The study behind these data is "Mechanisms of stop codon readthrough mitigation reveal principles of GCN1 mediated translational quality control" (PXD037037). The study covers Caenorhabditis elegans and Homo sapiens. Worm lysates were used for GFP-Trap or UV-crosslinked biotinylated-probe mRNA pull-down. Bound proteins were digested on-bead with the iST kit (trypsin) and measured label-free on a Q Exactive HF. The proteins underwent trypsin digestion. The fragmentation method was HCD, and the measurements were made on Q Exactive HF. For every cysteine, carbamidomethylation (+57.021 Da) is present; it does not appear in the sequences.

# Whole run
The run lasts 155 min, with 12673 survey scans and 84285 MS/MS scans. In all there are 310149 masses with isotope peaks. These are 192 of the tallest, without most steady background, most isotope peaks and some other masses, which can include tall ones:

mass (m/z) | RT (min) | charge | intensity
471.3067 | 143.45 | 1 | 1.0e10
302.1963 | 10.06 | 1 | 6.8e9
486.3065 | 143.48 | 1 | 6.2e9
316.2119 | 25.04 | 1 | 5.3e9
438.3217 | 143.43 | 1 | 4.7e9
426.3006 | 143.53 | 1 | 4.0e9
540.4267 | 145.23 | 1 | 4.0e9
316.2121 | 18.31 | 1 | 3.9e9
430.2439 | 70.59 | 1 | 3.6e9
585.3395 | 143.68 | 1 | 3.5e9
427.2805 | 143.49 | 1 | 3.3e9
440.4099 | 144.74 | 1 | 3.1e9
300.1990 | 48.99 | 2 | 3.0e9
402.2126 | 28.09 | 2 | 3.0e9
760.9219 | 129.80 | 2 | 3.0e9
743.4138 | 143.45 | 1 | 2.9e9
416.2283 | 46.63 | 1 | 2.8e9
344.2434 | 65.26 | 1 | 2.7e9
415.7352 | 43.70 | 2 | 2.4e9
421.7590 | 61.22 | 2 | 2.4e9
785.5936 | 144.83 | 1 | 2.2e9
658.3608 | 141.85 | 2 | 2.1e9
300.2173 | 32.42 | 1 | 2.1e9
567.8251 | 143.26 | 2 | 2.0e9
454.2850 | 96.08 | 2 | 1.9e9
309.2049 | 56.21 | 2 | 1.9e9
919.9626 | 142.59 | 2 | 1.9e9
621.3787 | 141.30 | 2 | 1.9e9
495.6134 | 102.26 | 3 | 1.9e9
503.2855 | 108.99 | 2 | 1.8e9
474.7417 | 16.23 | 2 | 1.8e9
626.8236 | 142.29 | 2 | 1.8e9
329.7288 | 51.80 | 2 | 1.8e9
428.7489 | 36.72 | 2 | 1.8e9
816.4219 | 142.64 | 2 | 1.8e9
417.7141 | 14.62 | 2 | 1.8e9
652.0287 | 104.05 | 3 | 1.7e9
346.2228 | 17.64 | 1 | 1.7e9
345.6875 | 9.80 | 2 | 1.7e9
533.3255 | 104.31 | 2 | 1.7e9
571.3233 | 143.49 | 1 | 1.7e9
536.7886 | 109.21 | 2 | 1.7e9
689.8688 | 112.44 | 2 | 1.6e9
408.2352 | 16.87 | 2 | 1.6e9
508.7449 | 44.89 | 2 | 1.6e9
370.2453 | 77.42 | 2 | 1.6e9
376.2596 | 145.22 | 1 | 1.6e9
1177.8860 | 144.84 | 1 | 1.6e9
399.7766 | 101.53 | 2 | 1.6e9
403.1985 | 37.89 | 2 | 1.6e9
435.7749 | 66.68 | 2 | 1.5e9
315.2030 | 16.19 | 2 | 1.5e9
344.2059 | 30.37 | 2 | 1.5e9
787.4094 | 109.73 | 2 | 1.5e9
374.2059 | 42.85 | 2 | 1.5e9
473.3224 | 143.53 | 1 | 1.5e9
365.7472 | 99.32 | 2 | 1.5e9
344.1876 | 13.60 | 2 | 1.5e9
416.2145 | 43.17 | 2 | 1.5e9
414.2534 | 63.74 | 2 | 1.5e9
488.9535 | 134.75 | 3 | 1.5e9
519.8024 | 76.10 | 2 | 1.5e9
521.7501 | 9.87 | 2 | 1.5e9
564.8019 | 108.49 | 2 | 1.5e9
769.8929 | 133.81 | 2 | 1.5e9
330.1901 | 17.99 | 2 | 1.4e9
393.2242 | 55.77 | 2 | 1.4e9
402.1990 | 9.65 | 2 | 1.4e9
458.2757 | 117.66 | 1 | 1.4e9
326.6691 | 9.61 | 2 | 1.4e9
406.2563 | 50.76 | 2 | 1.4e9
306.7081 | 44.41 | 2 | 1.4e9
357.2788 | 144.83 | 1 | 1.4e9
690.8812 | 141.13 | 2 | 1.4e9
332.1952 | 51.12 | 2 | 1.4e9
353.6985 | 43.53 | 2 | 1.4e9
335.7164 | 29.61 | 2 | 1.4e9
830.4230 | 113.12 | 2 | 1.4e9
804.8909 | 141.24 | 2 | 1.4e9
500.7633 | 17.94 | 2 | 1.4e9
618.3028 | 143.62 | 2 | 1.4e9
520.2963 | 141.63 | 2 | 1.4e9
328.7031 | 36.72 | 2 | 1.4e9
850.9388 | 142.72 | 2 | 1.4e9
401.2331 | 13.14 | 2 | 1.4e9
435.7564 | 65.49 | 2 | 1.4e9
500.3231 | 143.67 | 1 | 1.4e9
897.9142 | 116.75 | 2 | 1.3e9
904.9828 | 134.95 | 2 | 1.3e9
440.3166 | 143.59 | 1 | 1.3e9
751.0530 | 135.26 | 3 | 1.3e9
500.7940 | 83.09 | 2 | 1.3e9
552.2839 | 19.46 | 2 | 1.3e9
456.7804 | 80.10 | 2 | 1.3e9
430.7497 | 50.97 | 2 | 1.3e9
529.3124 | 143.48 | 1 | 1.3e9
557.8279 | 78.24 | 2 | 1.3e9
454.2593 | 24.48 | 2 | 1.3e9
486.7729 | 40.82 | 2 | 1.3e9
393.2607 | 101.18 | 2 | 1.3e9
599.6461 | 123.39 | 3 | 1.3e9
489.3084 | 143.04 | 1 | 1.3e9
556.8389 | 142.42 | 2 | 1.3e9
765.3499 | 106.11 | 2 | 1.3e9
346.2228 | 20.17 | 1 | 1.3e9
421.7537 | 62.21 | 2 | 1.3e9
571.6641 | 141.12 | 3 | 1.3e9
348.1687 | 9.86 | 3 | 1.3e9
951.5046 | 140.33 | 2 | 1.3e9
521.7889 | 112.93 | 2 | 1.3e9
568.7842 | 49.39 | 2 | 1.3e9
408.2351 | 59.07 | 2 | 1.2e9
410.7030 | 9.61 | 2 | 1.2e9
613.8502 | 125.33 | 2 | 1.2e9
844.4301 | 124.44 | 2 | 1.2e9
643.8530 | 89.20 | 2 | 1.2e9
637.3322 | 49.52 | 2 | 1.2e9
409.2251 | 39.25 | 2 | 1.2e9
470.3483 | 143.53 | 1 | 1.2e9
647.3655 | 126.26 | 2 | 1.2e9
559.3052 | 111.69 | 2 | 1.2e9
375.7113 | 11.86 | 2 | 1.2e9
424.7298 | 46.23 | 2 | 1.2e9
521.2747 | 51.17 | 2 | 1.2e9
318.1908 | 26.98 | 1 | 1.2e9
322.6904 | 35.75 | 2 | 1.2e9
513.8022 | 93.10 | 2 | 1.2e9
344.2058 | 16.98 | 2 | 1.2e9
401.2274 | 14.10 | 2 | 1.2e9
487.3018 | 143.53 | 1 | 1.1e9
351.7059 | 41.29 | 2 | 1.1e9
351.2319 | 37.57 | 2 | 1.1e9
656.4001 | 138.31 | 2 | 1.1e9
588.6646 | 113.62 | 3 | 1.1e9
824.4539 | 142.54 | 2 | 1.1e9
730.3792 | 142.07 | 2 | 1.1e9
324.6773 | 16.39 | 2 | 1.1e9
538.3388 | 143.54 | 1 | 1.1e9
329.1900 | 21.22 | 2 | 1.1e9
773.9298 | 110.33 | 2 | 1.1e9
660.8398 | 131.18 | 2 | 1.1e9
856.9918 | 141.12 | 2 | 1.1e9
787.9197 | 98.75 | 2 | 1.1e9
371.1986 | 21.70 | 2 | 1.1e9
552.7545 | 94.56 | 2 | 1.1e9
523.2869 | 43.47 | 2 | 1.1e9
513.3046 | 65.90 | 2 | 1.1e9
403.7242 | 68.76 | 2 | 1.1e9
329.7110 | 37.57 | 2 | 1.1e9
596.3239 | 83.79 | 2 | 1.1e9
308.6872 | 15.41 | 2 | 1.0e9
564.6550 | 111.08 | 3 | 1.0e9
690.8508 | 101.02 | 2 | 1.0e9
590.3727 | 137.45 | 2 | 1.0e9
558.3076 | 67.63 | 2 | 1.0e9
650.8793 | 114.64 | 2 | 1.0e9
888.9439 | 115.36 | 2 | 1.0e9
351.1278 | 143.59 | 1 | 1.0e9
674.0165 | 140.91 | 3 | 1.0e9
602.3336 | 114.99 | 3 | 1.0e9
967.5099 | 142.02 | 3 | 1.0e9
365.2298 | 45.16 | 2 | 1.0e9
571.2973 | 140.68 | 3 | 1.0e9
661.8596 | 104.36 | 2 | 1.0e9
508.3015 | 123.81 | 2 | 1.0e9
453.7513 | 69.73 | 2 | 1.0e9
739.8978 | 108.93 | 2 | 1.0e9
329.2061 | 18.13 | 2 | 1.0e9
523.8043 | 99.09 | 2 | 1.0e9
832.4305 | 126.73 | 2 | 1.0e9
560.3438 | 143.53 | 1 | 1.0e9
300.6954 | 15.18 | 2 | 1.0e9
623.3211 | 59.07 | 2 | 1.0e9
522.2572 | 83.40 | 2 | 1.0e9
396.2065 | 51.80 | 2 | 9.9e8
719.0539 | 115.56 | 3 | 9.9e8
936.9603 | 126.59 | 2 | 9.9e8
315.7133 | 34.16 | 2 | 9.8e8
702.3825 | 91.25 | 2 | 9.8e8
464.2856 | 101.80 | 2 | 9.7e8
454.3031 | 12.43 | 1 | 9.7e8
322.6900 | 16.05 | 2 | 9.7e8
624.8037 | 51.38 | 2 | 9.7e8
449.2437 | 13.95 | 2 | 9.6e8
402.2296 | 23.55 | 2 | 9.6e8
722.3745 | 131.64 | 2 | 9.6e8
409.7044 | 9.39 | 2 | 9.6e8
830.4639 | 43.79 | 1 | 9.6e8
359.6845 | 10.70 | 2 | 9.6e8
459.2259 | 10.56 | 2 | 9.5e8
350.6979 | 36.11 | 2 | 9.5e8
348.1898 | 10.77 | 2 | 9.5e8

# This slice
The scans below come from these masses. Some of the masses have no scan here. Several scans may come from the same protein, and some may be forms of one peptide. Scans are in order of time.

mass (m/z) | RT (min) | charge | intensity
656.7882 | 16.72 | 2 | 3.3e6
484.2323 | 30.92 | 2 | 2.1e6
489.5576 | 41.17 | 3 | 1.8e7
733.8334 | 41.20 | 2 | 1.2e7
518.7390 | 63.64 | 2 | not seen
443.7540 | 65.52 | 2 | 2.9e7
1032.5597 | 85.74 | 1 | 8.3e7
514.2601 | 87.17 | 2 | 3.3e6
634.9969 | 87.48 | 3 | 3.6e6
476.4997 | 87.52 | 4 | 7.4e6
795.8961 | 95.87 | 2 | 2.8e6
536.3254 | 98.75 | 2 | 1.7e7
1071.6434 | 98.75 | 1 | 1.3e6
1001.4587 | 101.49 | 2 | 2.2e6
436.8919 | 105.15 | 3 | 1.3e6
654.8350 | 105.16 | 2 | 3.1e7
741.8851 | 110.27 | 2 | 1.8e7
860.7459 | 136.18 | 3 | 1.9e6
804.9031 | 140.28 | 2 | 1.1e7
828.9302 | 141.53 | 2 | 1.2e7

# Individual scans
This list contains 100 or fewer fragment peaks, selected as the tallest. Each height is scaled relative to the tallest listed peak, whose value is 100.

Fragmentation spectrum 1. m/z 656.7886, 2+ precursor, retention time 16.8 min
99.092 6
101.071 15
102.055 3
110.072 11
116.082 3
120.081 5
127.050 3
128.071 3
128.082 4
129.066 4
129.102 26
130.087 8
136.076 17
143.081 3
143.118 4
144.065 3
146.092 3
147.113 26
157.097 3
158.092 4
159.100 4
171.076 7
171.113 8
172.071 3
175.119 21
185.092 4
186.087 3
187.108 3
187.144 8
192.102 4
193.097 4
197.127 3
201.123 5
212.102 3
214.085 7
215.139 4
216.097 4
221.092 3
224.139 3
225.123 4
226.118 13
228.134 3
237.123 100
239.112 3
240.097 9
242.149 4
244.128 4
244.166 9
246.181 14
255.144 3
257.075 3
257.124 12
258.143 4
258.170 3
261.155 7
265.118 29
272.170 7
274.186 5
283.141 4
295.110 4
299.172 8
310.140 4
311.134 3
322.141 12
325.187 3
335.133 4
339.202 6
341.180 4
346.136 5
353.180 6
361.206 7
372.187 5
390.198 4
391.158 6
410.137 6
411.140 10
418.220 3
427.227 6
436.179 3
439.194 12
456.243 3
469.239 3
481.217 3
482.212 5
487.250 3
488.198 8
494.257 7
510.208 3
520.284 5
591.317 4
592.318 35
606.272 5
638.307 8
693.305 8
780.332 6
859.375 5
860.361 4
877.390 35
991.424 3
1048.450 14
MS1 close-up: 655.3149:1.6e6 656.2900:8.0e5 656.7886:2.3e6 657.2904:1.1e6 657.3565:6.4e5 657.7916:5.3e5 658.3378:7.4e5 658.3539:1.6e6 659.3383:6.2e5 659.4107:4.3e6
Peptide call: TYGNPSSTDENK (99%)
Peak identities: 237.123 [a2], 877.390 [y8], 265.118 [b2], 129.102 [y1-H2O], 147.113 [y1], 136.076 [immonium Y], 1048.450 [y10], 439.194 [y8^2], 322.141 [b3], 130.087 [y1-NH3], 488.198 [y4-NH3], 693.305 [y6], 261.155 [y2], 780.332 [y7], 606.272 [y5], 372.187 [y3-H2O], 859.375 [y8-H2O], 335.133 [internal-YGN], 193.097 [internal-YG-CO], 860.361 [y8-NH3], 244.128 [y2-NH3], 185.092 [internal-PS], 390.198 [y3], 102.055 [immonium E], 221.092 [internal-YG], 436.179 [b4], 991.424 [y9], 212.102 [internal-NP], 172.071 [internal-GN], 157.097 [internal-PS-CO]

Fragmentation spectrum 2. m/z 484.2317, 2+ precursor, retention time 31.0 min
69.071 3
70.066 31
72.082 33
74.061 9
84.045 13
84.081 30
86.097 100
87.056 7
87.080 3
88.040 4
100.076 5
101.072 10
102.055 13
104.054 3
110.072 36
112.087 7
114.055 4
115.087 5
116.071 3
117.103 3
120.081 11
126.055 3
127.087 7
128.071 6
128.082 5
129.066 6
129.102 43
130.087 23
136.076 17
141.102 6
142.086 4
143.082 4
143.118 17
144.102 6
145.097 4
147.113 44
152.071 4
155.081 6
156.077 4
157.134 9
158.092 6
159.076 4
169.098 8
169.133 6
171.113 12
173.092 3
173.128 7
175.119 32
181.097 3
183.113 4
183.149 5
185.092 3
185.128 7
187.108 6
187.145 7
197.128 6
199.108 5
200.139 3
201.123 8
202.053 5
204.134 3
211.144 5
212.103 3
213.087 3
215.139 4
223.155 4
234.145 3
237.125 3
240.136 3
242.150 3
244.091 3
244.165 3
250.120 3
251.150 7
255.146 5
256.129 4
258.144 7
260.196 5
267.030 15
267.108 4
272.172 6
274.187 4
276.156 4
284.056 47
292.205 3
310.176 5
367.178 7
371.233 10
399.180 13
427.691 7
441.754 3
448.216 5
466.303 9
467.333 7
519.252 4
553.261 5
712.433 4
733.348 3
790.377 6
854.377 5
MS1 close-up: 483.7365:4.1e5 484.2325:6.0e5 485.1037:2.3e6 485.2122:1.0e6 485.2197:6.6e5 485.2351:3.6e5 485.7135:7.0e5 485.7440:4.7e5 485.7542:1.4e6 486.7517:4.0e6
Peptide call: IGPM[Oxidation]NYEK (95%)
Peak identities: 86.097 [immonium L/I], 147.113 [y1], 129.102 [y1-H2O], 70.066 [immonium P], 84.081 [immonium K-NH3], 130.087 [y1-NH3], 143.118 [a2], 136.076 [immonium Y], 399.180 [y6^2], 84.045 [immonium E-H2O], 102.055 [immonium E], 171.113 [b2], 367.178 [y6-CH4SO^2], 87.056 [immonium N], 427.691 [y7^2], 258.144 [y2-H2O], 790.377 [y7-CH4SO], 854.377 [y7], 553.261 [y4], 276.156 [y2], 104.054 [immonium M]

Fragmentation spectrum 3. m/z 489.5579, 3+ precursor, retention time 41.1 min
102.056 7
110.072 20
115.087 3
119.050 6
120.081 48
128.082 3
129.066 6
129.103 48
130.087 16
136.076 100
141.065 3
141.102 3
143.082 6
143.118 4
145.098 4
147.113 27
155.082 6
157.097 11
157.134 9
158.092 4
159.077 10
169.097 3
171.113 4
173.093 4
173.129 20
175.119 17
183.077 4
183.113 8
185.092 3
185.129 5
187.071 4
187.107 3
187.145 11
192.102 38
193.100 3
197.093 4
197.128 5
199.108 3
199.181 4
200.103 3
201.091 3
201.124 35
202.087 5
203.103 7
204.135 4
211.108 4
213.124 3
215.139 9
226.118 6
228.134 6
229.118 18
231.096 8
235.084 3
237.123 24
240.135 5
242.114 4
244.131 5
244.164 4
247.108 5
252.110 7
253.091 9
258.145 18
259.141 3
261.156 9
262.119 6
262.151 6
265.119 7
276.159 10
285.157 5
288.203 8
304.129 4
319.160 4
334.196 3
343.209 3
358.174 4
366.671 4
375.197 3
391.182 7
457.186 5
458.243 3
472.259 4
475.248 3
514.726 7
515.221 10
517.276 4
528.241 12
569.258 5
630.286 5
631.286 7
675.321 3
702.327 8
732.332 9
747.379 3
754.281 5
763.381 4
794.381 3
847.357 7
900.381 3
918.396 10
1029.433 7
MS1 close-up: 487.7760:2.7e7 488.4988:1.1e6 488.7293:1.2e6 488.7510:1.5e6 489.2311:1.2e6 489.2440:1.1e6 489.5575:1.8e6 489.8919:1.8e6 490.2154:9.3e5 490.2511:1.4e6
Peptide call: YTGVQADGFHDEK (99%)
Peak identities: 136.076 [immonium Y], 129.103 [y1-H2O], 120.081 [immonium F], 147.113 [y1], 237.123 [a2], 110.072 [immonium H], 258.145 [y2-H2O], 130.087 [y1-NH3], 528.241 [y4], 157.097 [internal-GV], 159.077 [internal-TG], 515.221 [y9-NH3^2], 276.159 [y2], 918.396 [y8], 732.332 [y6], 253.091 [internal-HD], 102.056 [immonium E], 514.726 [y9-H2O^2], 847.357 [y7], 265.119 [b2], 1029.433 [y9-NH3], 391.182 [y3], 228.134 [internal-VQ], 457.186 [internal-DGFH], 247.108 [b2-H2O], 285.157 [internal-GVQ], 304.129 [b3-H2O], 187.071 [internal-AD], 366.671 [y6^2], 200.103 [internal-QA], 141.065 [internal-TG-H2O], 675.321 [y5], 900.381 [y8-H2O]

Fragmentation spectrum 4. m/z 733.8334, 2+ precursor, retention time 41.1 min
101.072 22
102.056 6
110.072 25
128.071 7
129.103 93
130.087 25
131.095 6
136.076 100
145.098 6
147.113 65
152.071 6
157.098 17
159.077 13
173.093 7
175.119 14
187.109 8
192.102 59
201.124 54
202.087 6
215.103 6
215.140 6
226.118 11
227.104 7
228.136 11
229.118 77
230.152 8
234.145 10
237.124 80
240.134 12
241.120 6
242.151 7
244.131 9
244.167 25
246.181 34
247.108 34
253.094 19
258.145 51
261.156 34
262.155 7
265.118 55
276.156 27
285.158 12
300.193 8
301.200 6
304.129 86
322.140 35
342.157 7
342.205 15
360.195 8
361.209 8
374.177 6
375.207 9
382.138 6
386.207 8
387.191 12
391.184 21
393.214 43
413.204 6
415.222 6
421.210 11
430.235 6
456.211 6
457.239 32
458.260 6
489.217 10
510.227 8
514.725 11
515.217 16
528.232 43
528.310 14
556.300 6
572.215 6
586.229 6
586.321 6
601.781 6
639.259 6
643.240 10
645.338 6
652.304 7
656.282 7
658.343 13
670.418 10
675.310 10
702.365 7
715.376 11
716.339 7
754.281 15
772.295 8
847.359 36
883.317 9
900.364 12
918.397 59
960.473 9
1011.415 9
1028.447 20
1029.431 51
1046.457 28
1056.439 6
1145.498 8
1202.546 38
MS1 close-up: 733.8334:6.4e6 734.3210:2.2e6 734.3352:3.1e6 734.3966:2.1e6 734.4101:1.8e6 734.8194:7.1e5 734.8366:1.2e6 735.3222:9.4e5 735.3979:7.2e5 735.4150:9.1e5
The same neutral mass as scan 3, in a different charge state and at about the same time. Shared peaks include scan 3's b2, y1, y2, y3, y5, y7 and y8.
Peptide call: YTGVQADGFHDEK (99%)
Peak identities: 136.076 [immonium Y], 129.103 [y1-H2O], 304.129 [b3-H2O], 237.124 [a2], 147.113 [y1], 918.397 [y8], 265.118 [b2], 258.145 [y2-H2O], 1029.431 [y9-NH3], 393.214 [a4], 1202.546 [y11], 847.359 [y7], 322.140 [b3], 247.108 [b2-H2O], 1046.457 [y9], 276.156 [y2], 110.072 [immonium H], 130.087 [y1-NH3], 101.072 [immonium Q], 391.184 [y3], 1028.447 [y9-H2O], 253.094 [internal-HD], 157.098 [internal-GV], 515.217 [y9-NH3^2], 159.077 [internal-TG], 285.158 [internal-GVQ], 514.725 [y9-H2O^2], 421.210 [b4], 228.136 [internal-VQ], 675.310 [y5], 386.207 [internal-TGVQ], 510.227 [y4-H2O], 652.304 [y12^2], 342.157 [internal-GFH], 382.138 [internal-HDE], 601.781 [y11^2], 102.056 [immonium E]

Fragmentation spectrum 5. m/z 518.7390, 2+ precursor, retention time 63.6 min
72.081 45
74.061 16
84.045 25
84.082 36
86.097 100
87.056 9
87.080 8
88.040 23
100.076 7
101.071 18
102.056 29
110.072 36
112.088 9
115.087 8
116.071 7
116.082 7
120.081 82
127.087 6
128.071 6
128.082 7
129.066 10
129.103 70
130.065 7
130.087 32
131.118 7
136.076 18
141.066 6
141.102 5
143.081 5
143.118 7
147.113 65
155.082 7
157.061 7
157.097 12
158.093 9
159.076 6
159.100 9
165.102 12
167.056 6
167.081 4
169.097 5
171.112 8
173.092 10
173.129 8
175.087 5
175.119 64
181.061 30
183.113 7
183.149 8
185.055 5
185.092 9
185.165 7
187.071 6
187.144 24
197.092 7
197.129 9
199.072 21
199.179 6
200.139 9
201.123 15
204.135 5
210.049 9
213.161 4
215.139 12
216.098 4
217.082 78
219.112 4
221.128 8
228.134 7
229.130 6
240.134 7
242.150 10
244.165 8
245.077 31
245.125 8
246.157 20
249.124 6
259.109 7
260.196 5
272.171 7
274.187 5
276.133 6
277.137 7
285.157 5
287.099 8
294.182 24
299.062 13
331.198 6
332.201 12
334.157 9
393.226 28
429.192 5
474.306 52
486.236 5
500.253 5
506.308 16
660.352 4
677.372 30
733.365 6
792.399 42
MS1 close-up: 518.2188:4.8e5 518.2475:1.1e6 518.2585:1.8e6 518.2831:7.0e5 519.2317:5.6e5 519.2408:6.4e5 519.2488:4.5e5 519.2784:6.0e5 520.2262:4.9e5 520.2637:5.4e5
Peptide call: DEDGNIFAR (99%)
Peak identities: 86.097 [immonium L/I], 120.081 [immonium F], 217.082 [a2], 175.119 [y1], 792.399 [y7], 245.077 [b2], 677.372 [y6], 102.056 [immonium E], 393.226 [y3], 84.045 [immonium E-H2O], 88.040 [a1], 246.157 [y2], 506.308 [y4], 87.056 [immonium N], 158.093 [y1-NH3], 112.088 [immonium R-NH3], 287.099 [internal-DGN], 229.130 [y2-NH3], 285.157 [internal-GNI], 660.352 [y6-NH3]

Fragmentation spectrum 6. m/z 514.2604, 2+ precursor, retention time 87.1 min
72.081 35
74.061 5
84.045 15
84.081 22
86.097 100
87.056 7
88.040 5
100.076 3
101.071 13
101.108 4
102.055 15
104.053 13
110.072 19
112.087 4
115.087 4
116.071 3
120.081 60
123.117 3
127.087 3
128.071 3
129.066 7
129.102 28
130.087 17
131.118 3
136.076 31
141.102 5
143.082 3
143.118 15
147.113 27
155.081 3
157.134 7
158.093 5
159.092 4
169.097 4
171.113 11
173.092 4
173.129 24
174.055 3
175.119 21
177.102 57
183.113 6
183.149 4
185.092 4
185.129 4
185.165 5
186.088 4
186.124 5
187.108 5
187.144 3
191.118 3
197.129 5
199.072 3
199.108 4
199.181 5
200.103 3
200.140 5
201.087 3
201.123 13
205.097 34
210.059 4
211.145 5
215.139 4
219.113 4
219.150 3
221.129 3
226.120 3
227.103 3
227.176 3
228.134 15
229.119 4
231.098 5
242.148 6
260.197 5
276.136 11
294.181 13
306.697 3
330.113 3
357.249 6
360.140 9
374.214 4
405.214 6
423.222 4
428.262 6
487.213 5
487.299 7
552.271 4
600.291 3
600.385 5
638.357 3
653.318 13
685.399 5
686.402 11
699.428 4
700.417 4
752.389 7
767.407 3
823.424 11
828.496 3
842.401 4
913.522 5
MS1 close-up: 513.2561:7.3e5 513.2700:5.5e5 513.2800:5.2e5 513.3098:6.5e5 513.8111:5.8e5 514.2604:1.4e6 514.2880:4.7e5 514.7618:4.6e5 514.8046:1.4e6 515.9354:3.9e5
Peptide call: GFAVTEEFK (99%)
Peak identities: 120.081 [immonium F], 177.102 [a2], 72.081 [immonium V], 205.097 [b2], 129.102 [y1-H2O], 147.113 [y1], 84.081 [immonium K-NH3], 130.087 [y1-NH3], 102.055 [immonium E], 84.045 [immonium E-H2O], 653.318 [y5], 294.181 [y2], 276.136 [b3], 823.424 [y7], 360.140 [internal-TEE], 752.389 [y6], 405.214 [y3-H2O], 74.061 [immonium T], 101.108 [immonium K], 552.271 [y4], 423.222 [y3]

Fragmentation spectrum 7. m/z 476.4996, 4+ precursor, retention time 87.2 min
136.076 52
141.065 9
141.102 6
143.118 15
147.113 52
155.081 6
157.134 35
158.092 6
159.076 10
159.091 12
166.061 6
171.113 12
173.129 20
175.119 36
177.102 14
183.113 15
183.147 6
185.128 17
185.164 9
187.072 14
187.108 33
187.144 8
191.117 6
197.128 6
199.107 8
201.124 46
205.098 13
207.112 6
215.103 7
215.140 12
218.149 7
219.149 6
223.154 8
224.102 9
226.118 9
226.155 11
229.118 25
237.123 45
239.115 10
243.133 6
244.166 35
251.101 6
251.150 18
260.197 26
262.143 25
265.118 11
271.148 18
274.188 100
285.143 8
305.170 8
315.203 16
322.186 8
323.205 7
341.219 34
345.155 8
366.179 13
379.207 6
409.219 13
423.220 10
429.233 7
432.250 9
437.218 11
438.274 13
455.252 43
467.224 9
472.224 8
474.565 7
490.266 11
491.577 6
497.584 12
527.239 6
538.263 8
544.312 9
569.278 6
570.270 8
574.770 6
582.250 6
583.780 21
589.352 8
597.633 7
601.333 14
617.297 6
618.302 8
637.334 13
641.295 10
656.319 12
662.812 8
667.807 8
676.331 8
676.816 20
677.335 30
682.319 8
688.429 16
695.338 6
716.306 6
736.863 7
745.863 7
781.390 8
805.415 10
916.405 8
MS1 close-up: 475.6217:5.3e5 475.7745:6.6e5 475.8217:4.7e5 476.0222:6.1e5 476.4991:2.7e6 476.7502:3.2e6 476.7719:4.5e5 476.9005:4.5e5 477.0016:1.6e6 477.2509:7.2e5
Peptide call: LADLHTVEDERWPPPK (99%)
Peak identities: 147.113 [y1], 455.252 [y7^2], 244.166 [y2], 157.134 [a2], 341.219 [y3], 677.335 [y11^2], 185.128 [b2], 438.274 [y4], 366.179 [internal-DLH], 497.584 [y12^3], 171.113 [y3^2], 159.091 [immonium W], 226.155 [y2-H2O], 467.224 [internal-DLHT], 618.302 [y10-NH3^2], 736.863 [y12-H2O^2]

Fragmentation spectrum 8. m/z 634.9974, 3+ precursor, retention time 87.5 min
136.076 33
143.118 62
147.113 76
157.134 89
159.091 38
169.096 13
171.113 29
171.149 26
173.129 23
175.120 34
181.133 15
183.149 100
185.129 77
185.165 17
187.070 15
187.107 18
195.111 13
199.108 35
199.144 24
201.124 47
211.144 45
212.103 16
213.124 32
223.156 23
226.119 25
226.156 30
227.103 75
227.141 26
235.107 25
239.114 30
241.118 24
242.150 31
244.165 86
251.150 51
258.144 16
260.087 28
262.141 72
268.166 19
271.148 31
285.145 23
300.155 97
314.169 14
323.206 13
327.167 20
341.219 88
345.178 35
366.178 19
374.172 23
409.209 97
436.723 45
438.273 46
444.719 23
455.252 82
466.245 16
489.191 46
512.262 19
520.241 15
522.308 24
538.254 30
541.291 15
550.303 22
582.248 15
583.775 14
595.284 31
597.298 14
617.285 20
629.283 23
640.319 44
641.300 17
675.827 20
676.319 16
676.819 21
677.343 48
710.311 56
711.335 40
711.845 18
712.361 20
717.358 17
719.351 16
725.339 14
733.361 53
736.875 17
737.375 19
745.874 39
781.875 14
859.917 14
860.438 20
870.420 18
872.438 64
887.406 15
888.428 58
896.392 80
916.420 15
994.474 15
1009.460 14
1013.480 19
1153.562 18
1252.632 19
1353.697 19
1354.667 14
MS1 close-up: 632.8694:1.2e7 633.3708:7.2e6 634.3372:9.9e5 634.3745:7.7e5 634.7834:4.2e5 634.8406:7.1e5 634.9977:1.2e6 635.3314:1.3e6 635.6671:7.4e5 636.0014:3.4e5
Same neutral mass as scan 7, in a different charge state and at about the same time. Shared peaks include scan 7's b2, y1, y2, y3, y3^2, y4, y7^2 and y11^2.
Peptide call: LADLHTVEDERWPPPK (99%)
Peak identities: 300.155 [b3], 157.134 [a2], 341.219 [y3], 244.165 [y2], 455.252 [y7^2], 185.129 [b2], 147.113 [y1], 733.361 [b12^2], 677.343 [y11^2], 438.273 [y4], 640.319 [b11^2], 745.874 [y12^2], 159.091 [immonium W], 226.156 [y2-H2O], 171.113 [y3^2], 227.141 [y2-NH3], 522.308 [a5], 550.303 [b5], 737.375 [y12-H2O^2 isotope], 1252.632 [y10], 366.178 [internal-DLH], 1353.697 [y11], 870.420 [b15-NH3^2], 1153.562 [y9], 736.875 [y12-H2O^2], 994.474 [b9], 859.917 [y14^2], 781.875 [b13^2], 597.298 [y15^3], 323.206 [y3-H2O]

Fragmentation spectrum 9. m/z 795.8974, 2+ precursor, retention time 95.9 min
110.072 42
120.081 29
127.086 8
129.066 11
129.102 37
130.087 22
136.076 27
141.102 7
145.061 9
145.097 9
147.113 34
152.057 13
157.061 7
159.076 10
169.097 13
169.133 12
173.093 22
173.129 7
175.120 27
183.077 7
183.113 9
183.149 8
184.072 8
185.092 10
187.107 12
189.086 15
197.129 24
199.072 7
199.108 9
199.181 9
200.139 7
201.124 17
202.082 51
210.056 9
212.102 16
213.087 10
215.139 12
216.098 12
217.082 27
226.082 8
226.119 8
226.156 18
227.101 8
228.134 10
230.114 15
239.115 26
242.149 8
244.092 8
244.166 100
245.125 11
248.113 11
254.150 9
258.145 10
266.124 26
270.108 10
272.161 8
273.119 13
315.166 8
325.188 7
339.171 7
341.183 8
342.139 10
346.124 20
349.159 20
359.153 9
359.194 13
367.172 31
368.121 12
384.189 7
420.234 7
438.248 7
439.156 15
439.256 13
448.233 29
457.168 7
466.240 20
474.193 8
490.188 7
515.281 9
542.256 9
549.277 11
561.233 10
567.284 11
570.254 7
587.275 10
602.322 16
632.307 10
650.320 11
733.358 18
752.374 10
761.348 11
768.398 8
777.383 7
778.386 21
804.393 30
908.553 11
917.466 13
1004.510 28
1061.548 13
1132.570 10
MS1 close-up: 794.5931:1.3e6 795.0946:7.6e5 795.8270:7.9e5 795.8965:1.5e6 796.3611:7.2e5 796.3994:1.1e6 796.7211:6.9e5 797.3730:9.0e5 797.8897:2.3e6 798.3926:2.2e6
Peptide call: SGGASNLSIAMSGVDPK (99%)
Peak identities: 244.166 [y2], 202.082 [b3], 129.102 [y1-H2O], 147.113 [y1], 804.393 [y8], 1004.510 [y10], 130.087 [y1-NH3], 226.156 [y2-H2O], 733.358 [y7], 602.322 [y6], 273.119 [b4], 917.466 [y9], 359.194 [y3], 216.098 [internal-GAS], 245.125 [a4], 587.275 [b7], 752.374 [y16^2], 342.139 [b5-H2O], 254.150 [internal-SIA-H2O], 359.153 [internal-SGVD], 145.061 [b2], 515.281 [y5], 315.166 [internal-SNL], 474.193 [b6], 184.072 [b3-H2O], 341.183 [y3-H2O], 272.161 [internal-SIA], 457.168 [b6-NH3], 570.254 [b7-NH3]

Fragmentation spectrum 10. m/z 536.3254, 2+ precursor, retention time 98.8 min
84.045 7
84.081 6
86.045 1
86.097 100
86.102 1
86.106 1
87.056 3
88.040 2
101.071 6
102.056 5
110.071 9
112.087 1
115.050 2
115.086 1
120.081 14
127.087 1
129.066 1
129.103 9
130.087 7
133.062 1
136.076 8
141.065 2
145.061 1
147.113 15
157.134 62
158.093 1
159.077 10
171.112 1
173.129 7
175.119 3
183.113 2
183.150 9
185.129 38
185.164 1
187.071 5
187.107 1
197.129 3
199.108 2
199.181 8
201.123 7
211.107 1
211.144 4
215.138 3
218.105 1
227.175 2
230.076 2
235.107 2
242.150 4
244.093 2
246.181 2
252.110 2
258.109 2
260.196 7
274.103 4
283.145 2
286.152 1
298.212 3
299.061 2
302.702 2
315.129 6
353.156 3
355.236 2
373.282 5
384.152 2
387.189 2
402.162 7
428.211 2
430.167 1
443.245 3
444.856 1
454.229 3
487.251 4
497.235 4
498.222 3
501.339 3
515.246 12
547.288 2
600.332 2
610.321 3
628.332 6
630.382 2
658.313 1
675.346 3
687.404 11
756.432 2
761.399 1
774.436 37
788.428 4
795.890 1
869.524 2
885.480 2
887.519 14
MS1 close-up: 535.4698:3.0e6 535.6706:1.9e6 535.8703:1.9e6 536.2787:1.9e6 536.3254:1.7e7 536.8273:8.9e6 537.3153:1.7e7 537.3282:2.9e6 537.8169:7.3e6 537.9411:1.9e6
Peptide call: ALISGEQLLK (99%)
Peak identities: 86.097 [immonium L/I], 157.134 [a2], 185.129 [b2], 774.436 [y7], 147.113 [y1], 887.519 [y8], 687.404 [y6], 159.077 [internal-GE-CO], 129.103 [y1-H2O], 199.181 [internal-LI-CO], 201.123 [internal-IS], 130.087 [y1-NH3], 402.162 [internal-SGEQ], 84.045 [immonium E-H2O], 260.196 [y2], 173.129 [internal-IS-CO], 315.129 [internal-GEQ], 101.071 [immonium Q], 84.081 [immonium K-NH3], 373.282 [y3], 102.056 [immonium E], 187.071 [internal-GE], 274.103 [internal-SGE], 242.150 [internal-QL], 501.339 [y4], 298.212 [b3], 183.113 [internal-IS-H2O], 258.109 [internal-EQ], 428.211 [internal-GEQL], 630.382 [y5], 387.189 [internal-ISGE], 227.175 [internal-LI], 756.432 [y7-H2O], 355.236 [internal-QLL], 145.061 [internal-SG]

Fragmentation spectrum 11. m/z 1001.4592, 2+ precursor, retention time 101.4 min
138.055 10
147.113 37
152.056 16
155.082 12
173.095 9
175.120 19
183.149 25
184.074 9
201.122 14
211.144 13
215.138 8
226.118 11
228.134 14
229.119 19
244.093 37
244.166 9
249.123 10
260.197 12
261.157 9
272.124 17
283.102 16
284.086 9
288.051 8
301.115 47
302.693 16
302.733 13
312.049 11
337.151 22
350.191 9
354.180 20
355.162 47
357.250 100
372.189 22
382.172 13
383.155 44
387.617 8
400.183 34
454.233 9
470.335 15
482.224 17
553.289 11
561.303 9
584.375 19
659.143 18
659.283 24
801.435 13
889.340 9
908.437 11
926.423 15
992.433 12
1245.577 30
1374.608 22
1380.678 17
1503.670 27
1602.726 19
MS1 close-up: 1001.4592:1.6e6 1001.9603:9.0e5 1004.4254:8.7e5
Peptide call: QN[Deamidated]GVVEEGNEMDDNIPLK (99%)
Peak identities: 357.250 [y3], 301.115 [b3], 383.155 [b4-NH3], 244.093 [b2], 147.113 [y1], 400.183 [b4], 1245.577 [y11], 1503.670 [y13], 183.149 [internal-IP-CO], 372.189 [a4], 1374.608 [y12], 1602.726 [y14], 229.119 [internal-VE], 584.375 [y5], 272.124 [internal-N[Deamidated]GV], 482.224 [b5-NH3], 283.102 [b3-H2O], 470.335 [y4], 201.122 [internal-VE-CO], 228.134 [internal-NI], 382.172 [b4-H2O], 211.144 [internal-IP], 260.197 [y2], 284.086 [b3-NH3]

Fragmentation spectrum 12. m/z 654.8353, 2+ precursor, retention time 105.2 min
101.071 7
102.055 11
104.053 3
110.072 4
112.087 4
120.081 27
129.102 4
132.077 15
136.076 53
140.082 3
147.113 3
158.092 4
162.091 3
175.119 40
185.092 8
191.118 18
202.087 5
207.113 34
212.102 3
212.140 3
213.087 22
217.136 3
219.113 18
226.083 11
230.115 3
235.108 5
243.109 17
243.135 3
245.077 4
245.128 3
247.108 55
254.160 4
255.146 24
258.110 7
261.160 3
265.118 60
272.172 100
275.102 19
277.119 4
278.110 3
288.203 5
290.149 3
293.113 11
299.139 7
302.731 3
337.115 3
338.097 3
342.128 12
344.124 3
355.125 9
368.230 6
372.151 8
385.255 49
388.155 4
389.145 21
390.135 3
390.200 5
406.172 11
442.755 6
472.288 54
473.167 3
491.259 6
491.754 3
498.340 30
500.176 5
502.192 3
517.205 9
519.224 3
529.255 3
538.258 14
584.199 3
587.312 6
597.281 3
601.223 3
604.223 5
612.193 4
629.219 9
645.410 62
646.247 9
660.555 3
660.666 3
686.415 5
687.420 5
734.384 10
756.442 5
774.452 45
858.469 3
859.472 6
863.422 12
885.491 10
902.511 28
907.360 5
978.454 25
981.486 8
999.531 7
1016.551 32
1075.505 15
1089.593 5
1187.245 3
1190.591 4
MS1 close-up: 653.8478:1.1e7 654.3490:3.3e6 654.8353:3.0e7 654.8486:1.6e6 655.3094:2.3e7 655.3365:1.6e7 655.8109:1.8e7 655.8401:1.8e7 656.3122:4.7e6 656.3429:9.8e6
Peptide call: EYNQEFLLPR (99%)
Peak identities: 272.172 [y2], 645.410 [y5], 265.118 [a2], 136.076 [immonium Y], 385.255 [y3], 774.452 [y6], 175.119 [y1], 1016.551 [y8], 498.340 [y4], 902.511 [y7], 120.081 [immonium F], 255.146 [y2-NH3], 389.145 [b3-H2O], 275.102 [b2-H2O], 243.109 [internal-NQ], 293.113 [b2], 406.172 [internal-YNQ], 102.055 [a1], 885.491 [y7-NH3], 517.205 [b4-H2O], 646.247 [b5-H2O], 372.151 [internal-NQE], 999.531 [y8-NH3], 258.110 [internal-QE], 101.071 [immonium Q], 442.755 [y7-H2O^2], 368.230 [y3-NH3], 756.442 [y6-H2O], 390.200 [internal-EFL], 112.087 [immonium R-NH3], 158.092 [y1-NH3], 277.119 [internal-EF], 254.160 [y2-H2O], 519.224 [internal-NQEF], 261.160 [internal-FL], 230.115 [internal-QE-CO]
Likely co-fragmented peptide: SFPDEFDPTVR [z=2] - 235.108 [b2], 472.288 [y4], 587.312 [y5], 734.384 [y6], 863.422 [y7], 978.454 [y8], 1075.505 [y9]

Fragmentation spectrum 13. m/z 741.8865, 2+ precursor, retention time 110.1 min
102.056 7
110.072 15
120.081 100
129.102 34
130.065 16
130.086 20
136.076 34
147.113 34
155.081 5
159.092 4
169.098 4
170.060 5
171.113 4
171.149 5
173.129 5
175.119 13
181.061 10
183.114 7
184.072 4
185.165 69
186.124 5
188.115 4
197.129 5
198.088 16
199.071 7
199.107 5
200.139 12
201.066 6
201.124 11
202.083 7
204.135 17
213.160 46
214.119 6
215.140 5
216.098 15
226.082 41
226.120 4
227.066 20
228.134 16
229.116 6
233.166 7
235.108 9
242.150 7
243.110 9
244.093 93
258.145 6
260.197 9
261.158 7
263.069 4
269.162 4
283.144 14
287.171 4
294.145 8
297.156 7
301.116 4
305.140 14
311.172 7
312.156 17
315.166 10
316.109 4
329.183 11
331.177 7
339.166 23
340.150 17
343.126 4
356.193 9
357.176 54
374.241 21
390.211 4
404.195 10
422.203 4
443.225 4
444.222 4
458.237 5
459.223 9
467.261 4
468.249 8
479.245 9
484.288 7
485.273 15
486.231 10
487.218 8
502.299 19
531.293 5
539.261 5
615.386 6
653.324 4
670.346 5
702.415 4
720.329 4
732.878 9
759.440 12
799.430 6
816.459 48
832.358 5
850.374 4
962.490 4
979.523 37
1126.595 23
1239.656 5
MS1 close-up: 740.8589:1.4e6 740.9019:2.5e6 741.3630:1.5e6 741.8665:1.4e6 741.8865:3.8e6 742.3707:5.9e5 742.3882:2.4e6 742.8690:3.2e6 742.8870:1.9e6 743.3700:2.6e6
Peptide call: QDIFYGGSIQNLK (99%)
Peak identities: 120.081 [immonium F], 244.093 [b2], 357.176 [b3], 816.459 [y8], 226.082 [b2-H2O], 979.523 [y9], 129.102 [y1-H2O], 136.076 [immonium Y], 147.113 [y1], 1126.595 [y10], 339.166 [b3-H2O], 374.241 [y3], 130.086 [y1-NH3], 227.066 [b2-NH3], 502.299 [y4], 340.150 [b3-NH3], 228.134 [internal-NL], 485.273 [y4-NH3], 216.098 [a2], 200.139 [internal-NL-CO], 759.440 [y7], 329.183 [a3], 201.124 [internal-SI], 315.166 [internal-GGSI], 486.231 [b4-H2O], 243.110 [internal-QN], 356.193 [internal-IQN], 260.197 [y2], 732.878 [parent-H2O^2], 487.218 [b4-NH3], 202.083 [internal-GGS], 261.158 [internal-IF], 242.150 [internal-IQ], 233.166 [internal-IF-CO], 183.114 [internal-SI-H2O], 484.288 [y4-H2O], 615.386 [y5], 258.145 [internal-GSI], 799.430 [y8-NH3], 173.129 [internal-SI-CO], 850.374 [b8-H2O], 962.490 [y9-NH3], 702.415 [y6], 184.072 [internal-GGS-H2O], 443.225 [internal-SIQN]

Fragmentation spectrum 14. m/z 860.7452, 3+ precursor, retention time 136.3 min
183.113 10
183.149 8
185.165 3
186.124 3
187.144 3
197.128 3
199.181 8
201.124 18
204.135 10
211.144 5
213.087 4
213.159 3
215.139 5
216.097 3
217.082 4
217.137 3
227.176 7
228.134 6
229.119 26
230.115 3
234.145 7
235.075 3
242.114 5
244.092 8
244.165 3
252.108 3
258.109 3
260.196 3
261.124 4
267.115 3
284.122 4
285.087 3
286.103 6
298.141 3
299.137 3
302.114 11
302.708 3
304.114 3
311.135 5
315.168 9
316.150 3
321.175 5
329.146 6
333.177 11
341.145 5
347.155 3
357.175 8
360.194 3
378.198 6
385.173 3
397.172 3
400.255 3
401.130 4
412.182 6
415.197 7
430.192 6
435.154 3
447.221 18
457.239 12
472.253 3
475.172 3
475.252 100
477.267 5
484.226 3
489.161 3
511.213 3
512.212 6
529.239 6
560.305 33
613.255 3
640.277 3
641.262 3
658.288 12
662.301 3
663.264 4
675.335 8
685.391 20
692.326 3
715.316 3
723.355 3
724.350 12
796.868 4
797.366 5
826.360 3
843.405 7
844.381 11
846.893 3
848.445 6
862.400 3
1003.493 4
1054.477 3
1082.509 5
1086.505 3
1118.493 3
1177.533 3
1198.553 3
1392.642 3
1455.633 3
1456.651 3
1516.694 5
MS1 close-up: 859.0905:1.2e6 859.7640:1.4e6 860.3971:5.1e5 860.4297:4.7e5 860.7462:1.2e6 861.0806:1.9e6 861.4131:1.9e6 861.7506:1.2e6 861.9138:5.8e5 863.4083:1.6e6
Peptide call: LDSSEMLLVHNMQSM[Oxidation]YPIPGSSK (90%); alternatively LDSSEMLLVHNM[Oxidation]QSMYPIPGSSK (5%)
These differ only in where the modification sits.
Peak identities for the first candidate: 475.252 [y5], 229.119 [b2], 685.391 [y7], 201.124 [a2], 457.239 [y5-H2O], 234.145 [y2], 848.445 [y8], 329.146 [internal-PGSS], 378.198 [y4], 286.103 [internal-SSE-H2O], 797.366 [y14^2 isotope], 1082.509 [y10], 321.175 [y3], 242.114 [internal-PGS], 663.264 [b6], 796.868 [y14^2], 662.301 [y12-H2O^2], 298.141 [b3-H2O], 385.173 [b4-H2O], 304.114 [internal-SSE], 360.194 [y4-H2O], 435.154 [internal-SSEM], 316.150 [b3], 1455.633 [y13]

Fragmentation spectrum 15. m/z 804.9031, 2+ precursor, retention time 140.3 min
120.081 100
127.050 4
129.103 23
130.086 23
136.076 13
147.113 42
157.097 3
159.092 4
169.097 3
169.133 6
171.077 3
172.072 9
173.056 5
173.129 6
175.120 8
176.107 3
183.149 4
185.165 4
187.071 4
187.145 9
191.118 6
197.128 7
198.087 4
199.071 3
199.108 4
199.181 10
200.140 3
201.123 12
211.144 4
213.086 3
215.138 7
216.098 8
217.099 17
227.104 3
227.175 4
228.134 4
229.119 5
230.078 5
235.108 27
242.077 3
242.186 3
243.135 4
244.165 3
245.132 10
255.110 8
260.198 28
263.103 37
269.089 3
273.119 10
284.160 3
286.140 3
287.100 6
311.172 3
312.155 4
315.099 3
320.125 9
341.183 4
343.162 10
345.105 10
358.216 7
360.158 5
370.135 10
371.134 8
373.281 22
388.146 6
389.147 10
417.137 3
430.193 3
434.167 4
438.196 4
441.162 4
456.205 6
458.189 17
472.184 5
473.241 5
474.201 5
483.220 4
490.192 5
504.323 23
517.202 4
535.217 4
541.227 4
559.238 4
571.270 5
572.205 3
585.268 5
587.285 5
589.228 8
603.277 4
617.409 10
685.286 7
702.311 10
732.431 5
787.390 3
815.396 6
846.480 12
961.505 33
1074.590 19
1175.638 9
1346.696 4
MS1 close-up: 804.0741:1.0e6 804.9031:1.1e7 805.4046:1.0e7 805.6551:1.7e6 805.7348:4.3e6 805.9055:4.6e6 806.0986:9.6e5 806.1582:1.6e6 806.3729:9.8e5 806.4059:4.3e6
Peptide call: unassigned

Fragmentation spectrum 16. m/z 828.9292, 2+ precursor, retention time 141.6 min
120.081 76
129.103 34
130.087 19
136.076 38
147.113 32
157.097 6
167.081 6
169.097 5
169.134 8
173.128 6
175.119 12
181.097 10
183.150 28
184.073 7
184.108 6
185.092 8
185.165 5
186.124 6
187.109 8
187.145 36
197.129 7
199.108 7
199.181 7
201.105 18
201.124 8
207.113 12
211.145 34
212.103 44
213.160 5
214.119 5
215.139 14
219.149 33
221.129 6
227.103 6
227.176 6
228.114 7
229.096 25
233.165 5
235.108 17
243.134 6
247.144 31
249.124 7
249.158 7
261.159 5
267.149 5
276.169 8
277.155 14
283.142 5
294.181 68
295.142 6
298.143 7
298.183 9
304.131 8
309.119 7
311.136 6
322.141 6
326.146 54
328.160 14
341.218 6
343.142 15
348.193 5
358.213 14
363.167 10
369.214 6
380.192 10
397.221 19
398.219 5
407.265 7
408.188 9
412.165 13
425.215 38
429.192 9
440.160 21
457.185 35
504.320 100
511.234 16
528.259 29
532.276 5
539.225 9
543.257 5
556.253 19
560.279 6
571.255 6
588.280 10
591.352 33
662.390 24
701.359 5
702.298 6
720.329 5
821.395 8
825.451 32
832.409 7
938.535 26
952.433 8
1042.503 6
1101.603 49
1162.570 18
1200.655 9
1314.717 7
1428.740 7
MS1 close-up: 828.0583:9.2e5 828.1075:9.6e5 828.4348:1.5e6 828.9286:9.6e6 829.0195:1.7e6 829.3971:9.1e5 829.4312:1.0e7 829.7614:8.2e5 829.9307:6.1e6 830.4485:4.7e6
Peptide call: MPNNVYLYASPLFK (99%)
Peak identities: 504.320 [y4], 120.081 [immonium F], 294.181 [y2], 326.146 [internal-PNN], 1101.603 [y9], 212.103 [internal-PN], 425.215 [internal-PNNV], 136.076 [immonium Y], 457.185 [b4], 211.145 [internal-PL], 129.103 [y1-H2O], 591.352 [y5], 147.113 [y1], 825.451 [y7], 528.259 [a5], 183.150 [internal-PL-CO], 938.535 [y8], 229.096 [b2], 662.390 [y6], 440.160 [b4-NH3], 130.087 [y1-NH3], 556.253 [b5], 201.105 [a2], 235.108 [internal-YA], 343.142 [b3], 358.213 [internal-PLF], 328.160 [internal-NNV], 277.155 [y2-NH3], 207.113 [internal-YA-CO], 588.280 [internal-PNNVY], 539.225 [b5-NH3], 1200.655 [y10], 429.192 [a4], 276.169 [y2-H2O], 185.092 [internal-SP], 304.131 [internal-YAS-H2O], 832.409 [b7], 1314.717 [y11], 407.265 [y3], 1428.740 [y12], 322.141 [internal-YAS], 369.214 [internal-ASPL], 167.081 [internal-SP-H2O], 157.097 [internal-SP-CO], 186.124 [internal-NV-CO], 702.298 [b6-NH3], 184.108 [internal-PN-CO], 701.359 [internal-PNNVYL], 214.119 [internal-NV], 261.159 [internal-LF], 233.165 [internal-LF-CO], 348.193 [internal-LYA]

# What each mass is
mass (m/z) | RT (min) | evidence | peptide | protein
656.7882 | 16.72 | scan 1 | TYGNPSSTDENK | Letm1 RBD domain-containing protein (Q8I4K3)
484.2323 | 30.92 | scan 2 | IGPM[Oxidation]NYEK | mrpl-41
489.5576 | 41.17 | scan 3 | YTGVQADGFHDEK | mrpl-41
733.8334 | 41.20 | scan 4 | YTGVQADGFHDEK | mrpl-41
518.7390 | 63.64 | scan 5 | DEDGNIFAR | C06A6.4
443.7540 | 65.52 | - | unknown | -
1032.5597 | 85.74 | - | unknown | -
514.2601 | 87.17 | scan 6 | GFAVTEEFK | C06A6.4
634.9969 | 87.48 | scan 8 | LADLHTVEDERWPPPK | mrpl-41
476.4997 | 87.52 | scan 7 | LADLHTVEDERWPPPK | mrpl-41
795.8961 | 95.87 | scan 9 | SGGASNLSIAMSGVDPK | mct-4
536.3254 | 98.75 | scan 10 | ALISGEQLLK | Letm1 RBD domain-containing protein (Q8I4K3)
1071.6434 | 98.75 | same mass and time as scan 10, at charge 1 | ALISGEQLLK | Letm1 RBD domain-containing protein (Q8I4K3)
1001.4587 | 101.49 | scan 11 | QN[Deamidated]GVVEEGNEMDDNIPLK | mct-4
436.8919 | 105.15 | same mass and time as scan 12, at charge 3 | EYNQEFLLPR | hsp-25
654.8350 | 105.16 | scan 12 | EYNQEFLLPR | hsp-25
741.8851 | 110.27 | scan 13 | QDIFYGGSIQNLK | mct-4
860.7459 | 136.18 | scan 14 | LDSSEMLLVHNMQSM[Oxidation]YPIPGSSK (site uncertain) | Letm1 RBD domain-containing protein (Q8I4K3)
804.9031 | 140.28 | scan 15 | unknown | -
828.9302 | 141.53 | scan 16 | MPNNVYLYASPLFK | Letm1 RBD domain-containing protein (Q8I4K3)

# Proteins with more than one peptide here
- Scans 1, 10, 14 and 16: 4 peptides of Letm1 RBD domain-containing protein (CELE_F30F8.9, Q8I4K3). These scans cover residues 162-183, 190-212 and 273-286 of its 288 residues.
- Scans 2, 3, 4, 7 and 8: 3 peptides of Large ribosomal subunit protein mL41 (mrpl-41, P90993). These scans cover residues 36-43, 71-83 and 138-153 of its 180 residues.
- Scans 5 and 6: 2 peptides of N-acyl-aliphatic-L-amino acid amidohydrolase (C06A6.4, Q5WRS4). These scans cover residues 95-103 and 152-160 of its 411 residues.
- Scans 9, 11 and 13: 3 peptides of Major facilitator superfamily (MFS) profile domain-containing protein (mct-4, H2L0E5). These scans cover residues 335-351, 360-372 and 655-672 of its 677 residues.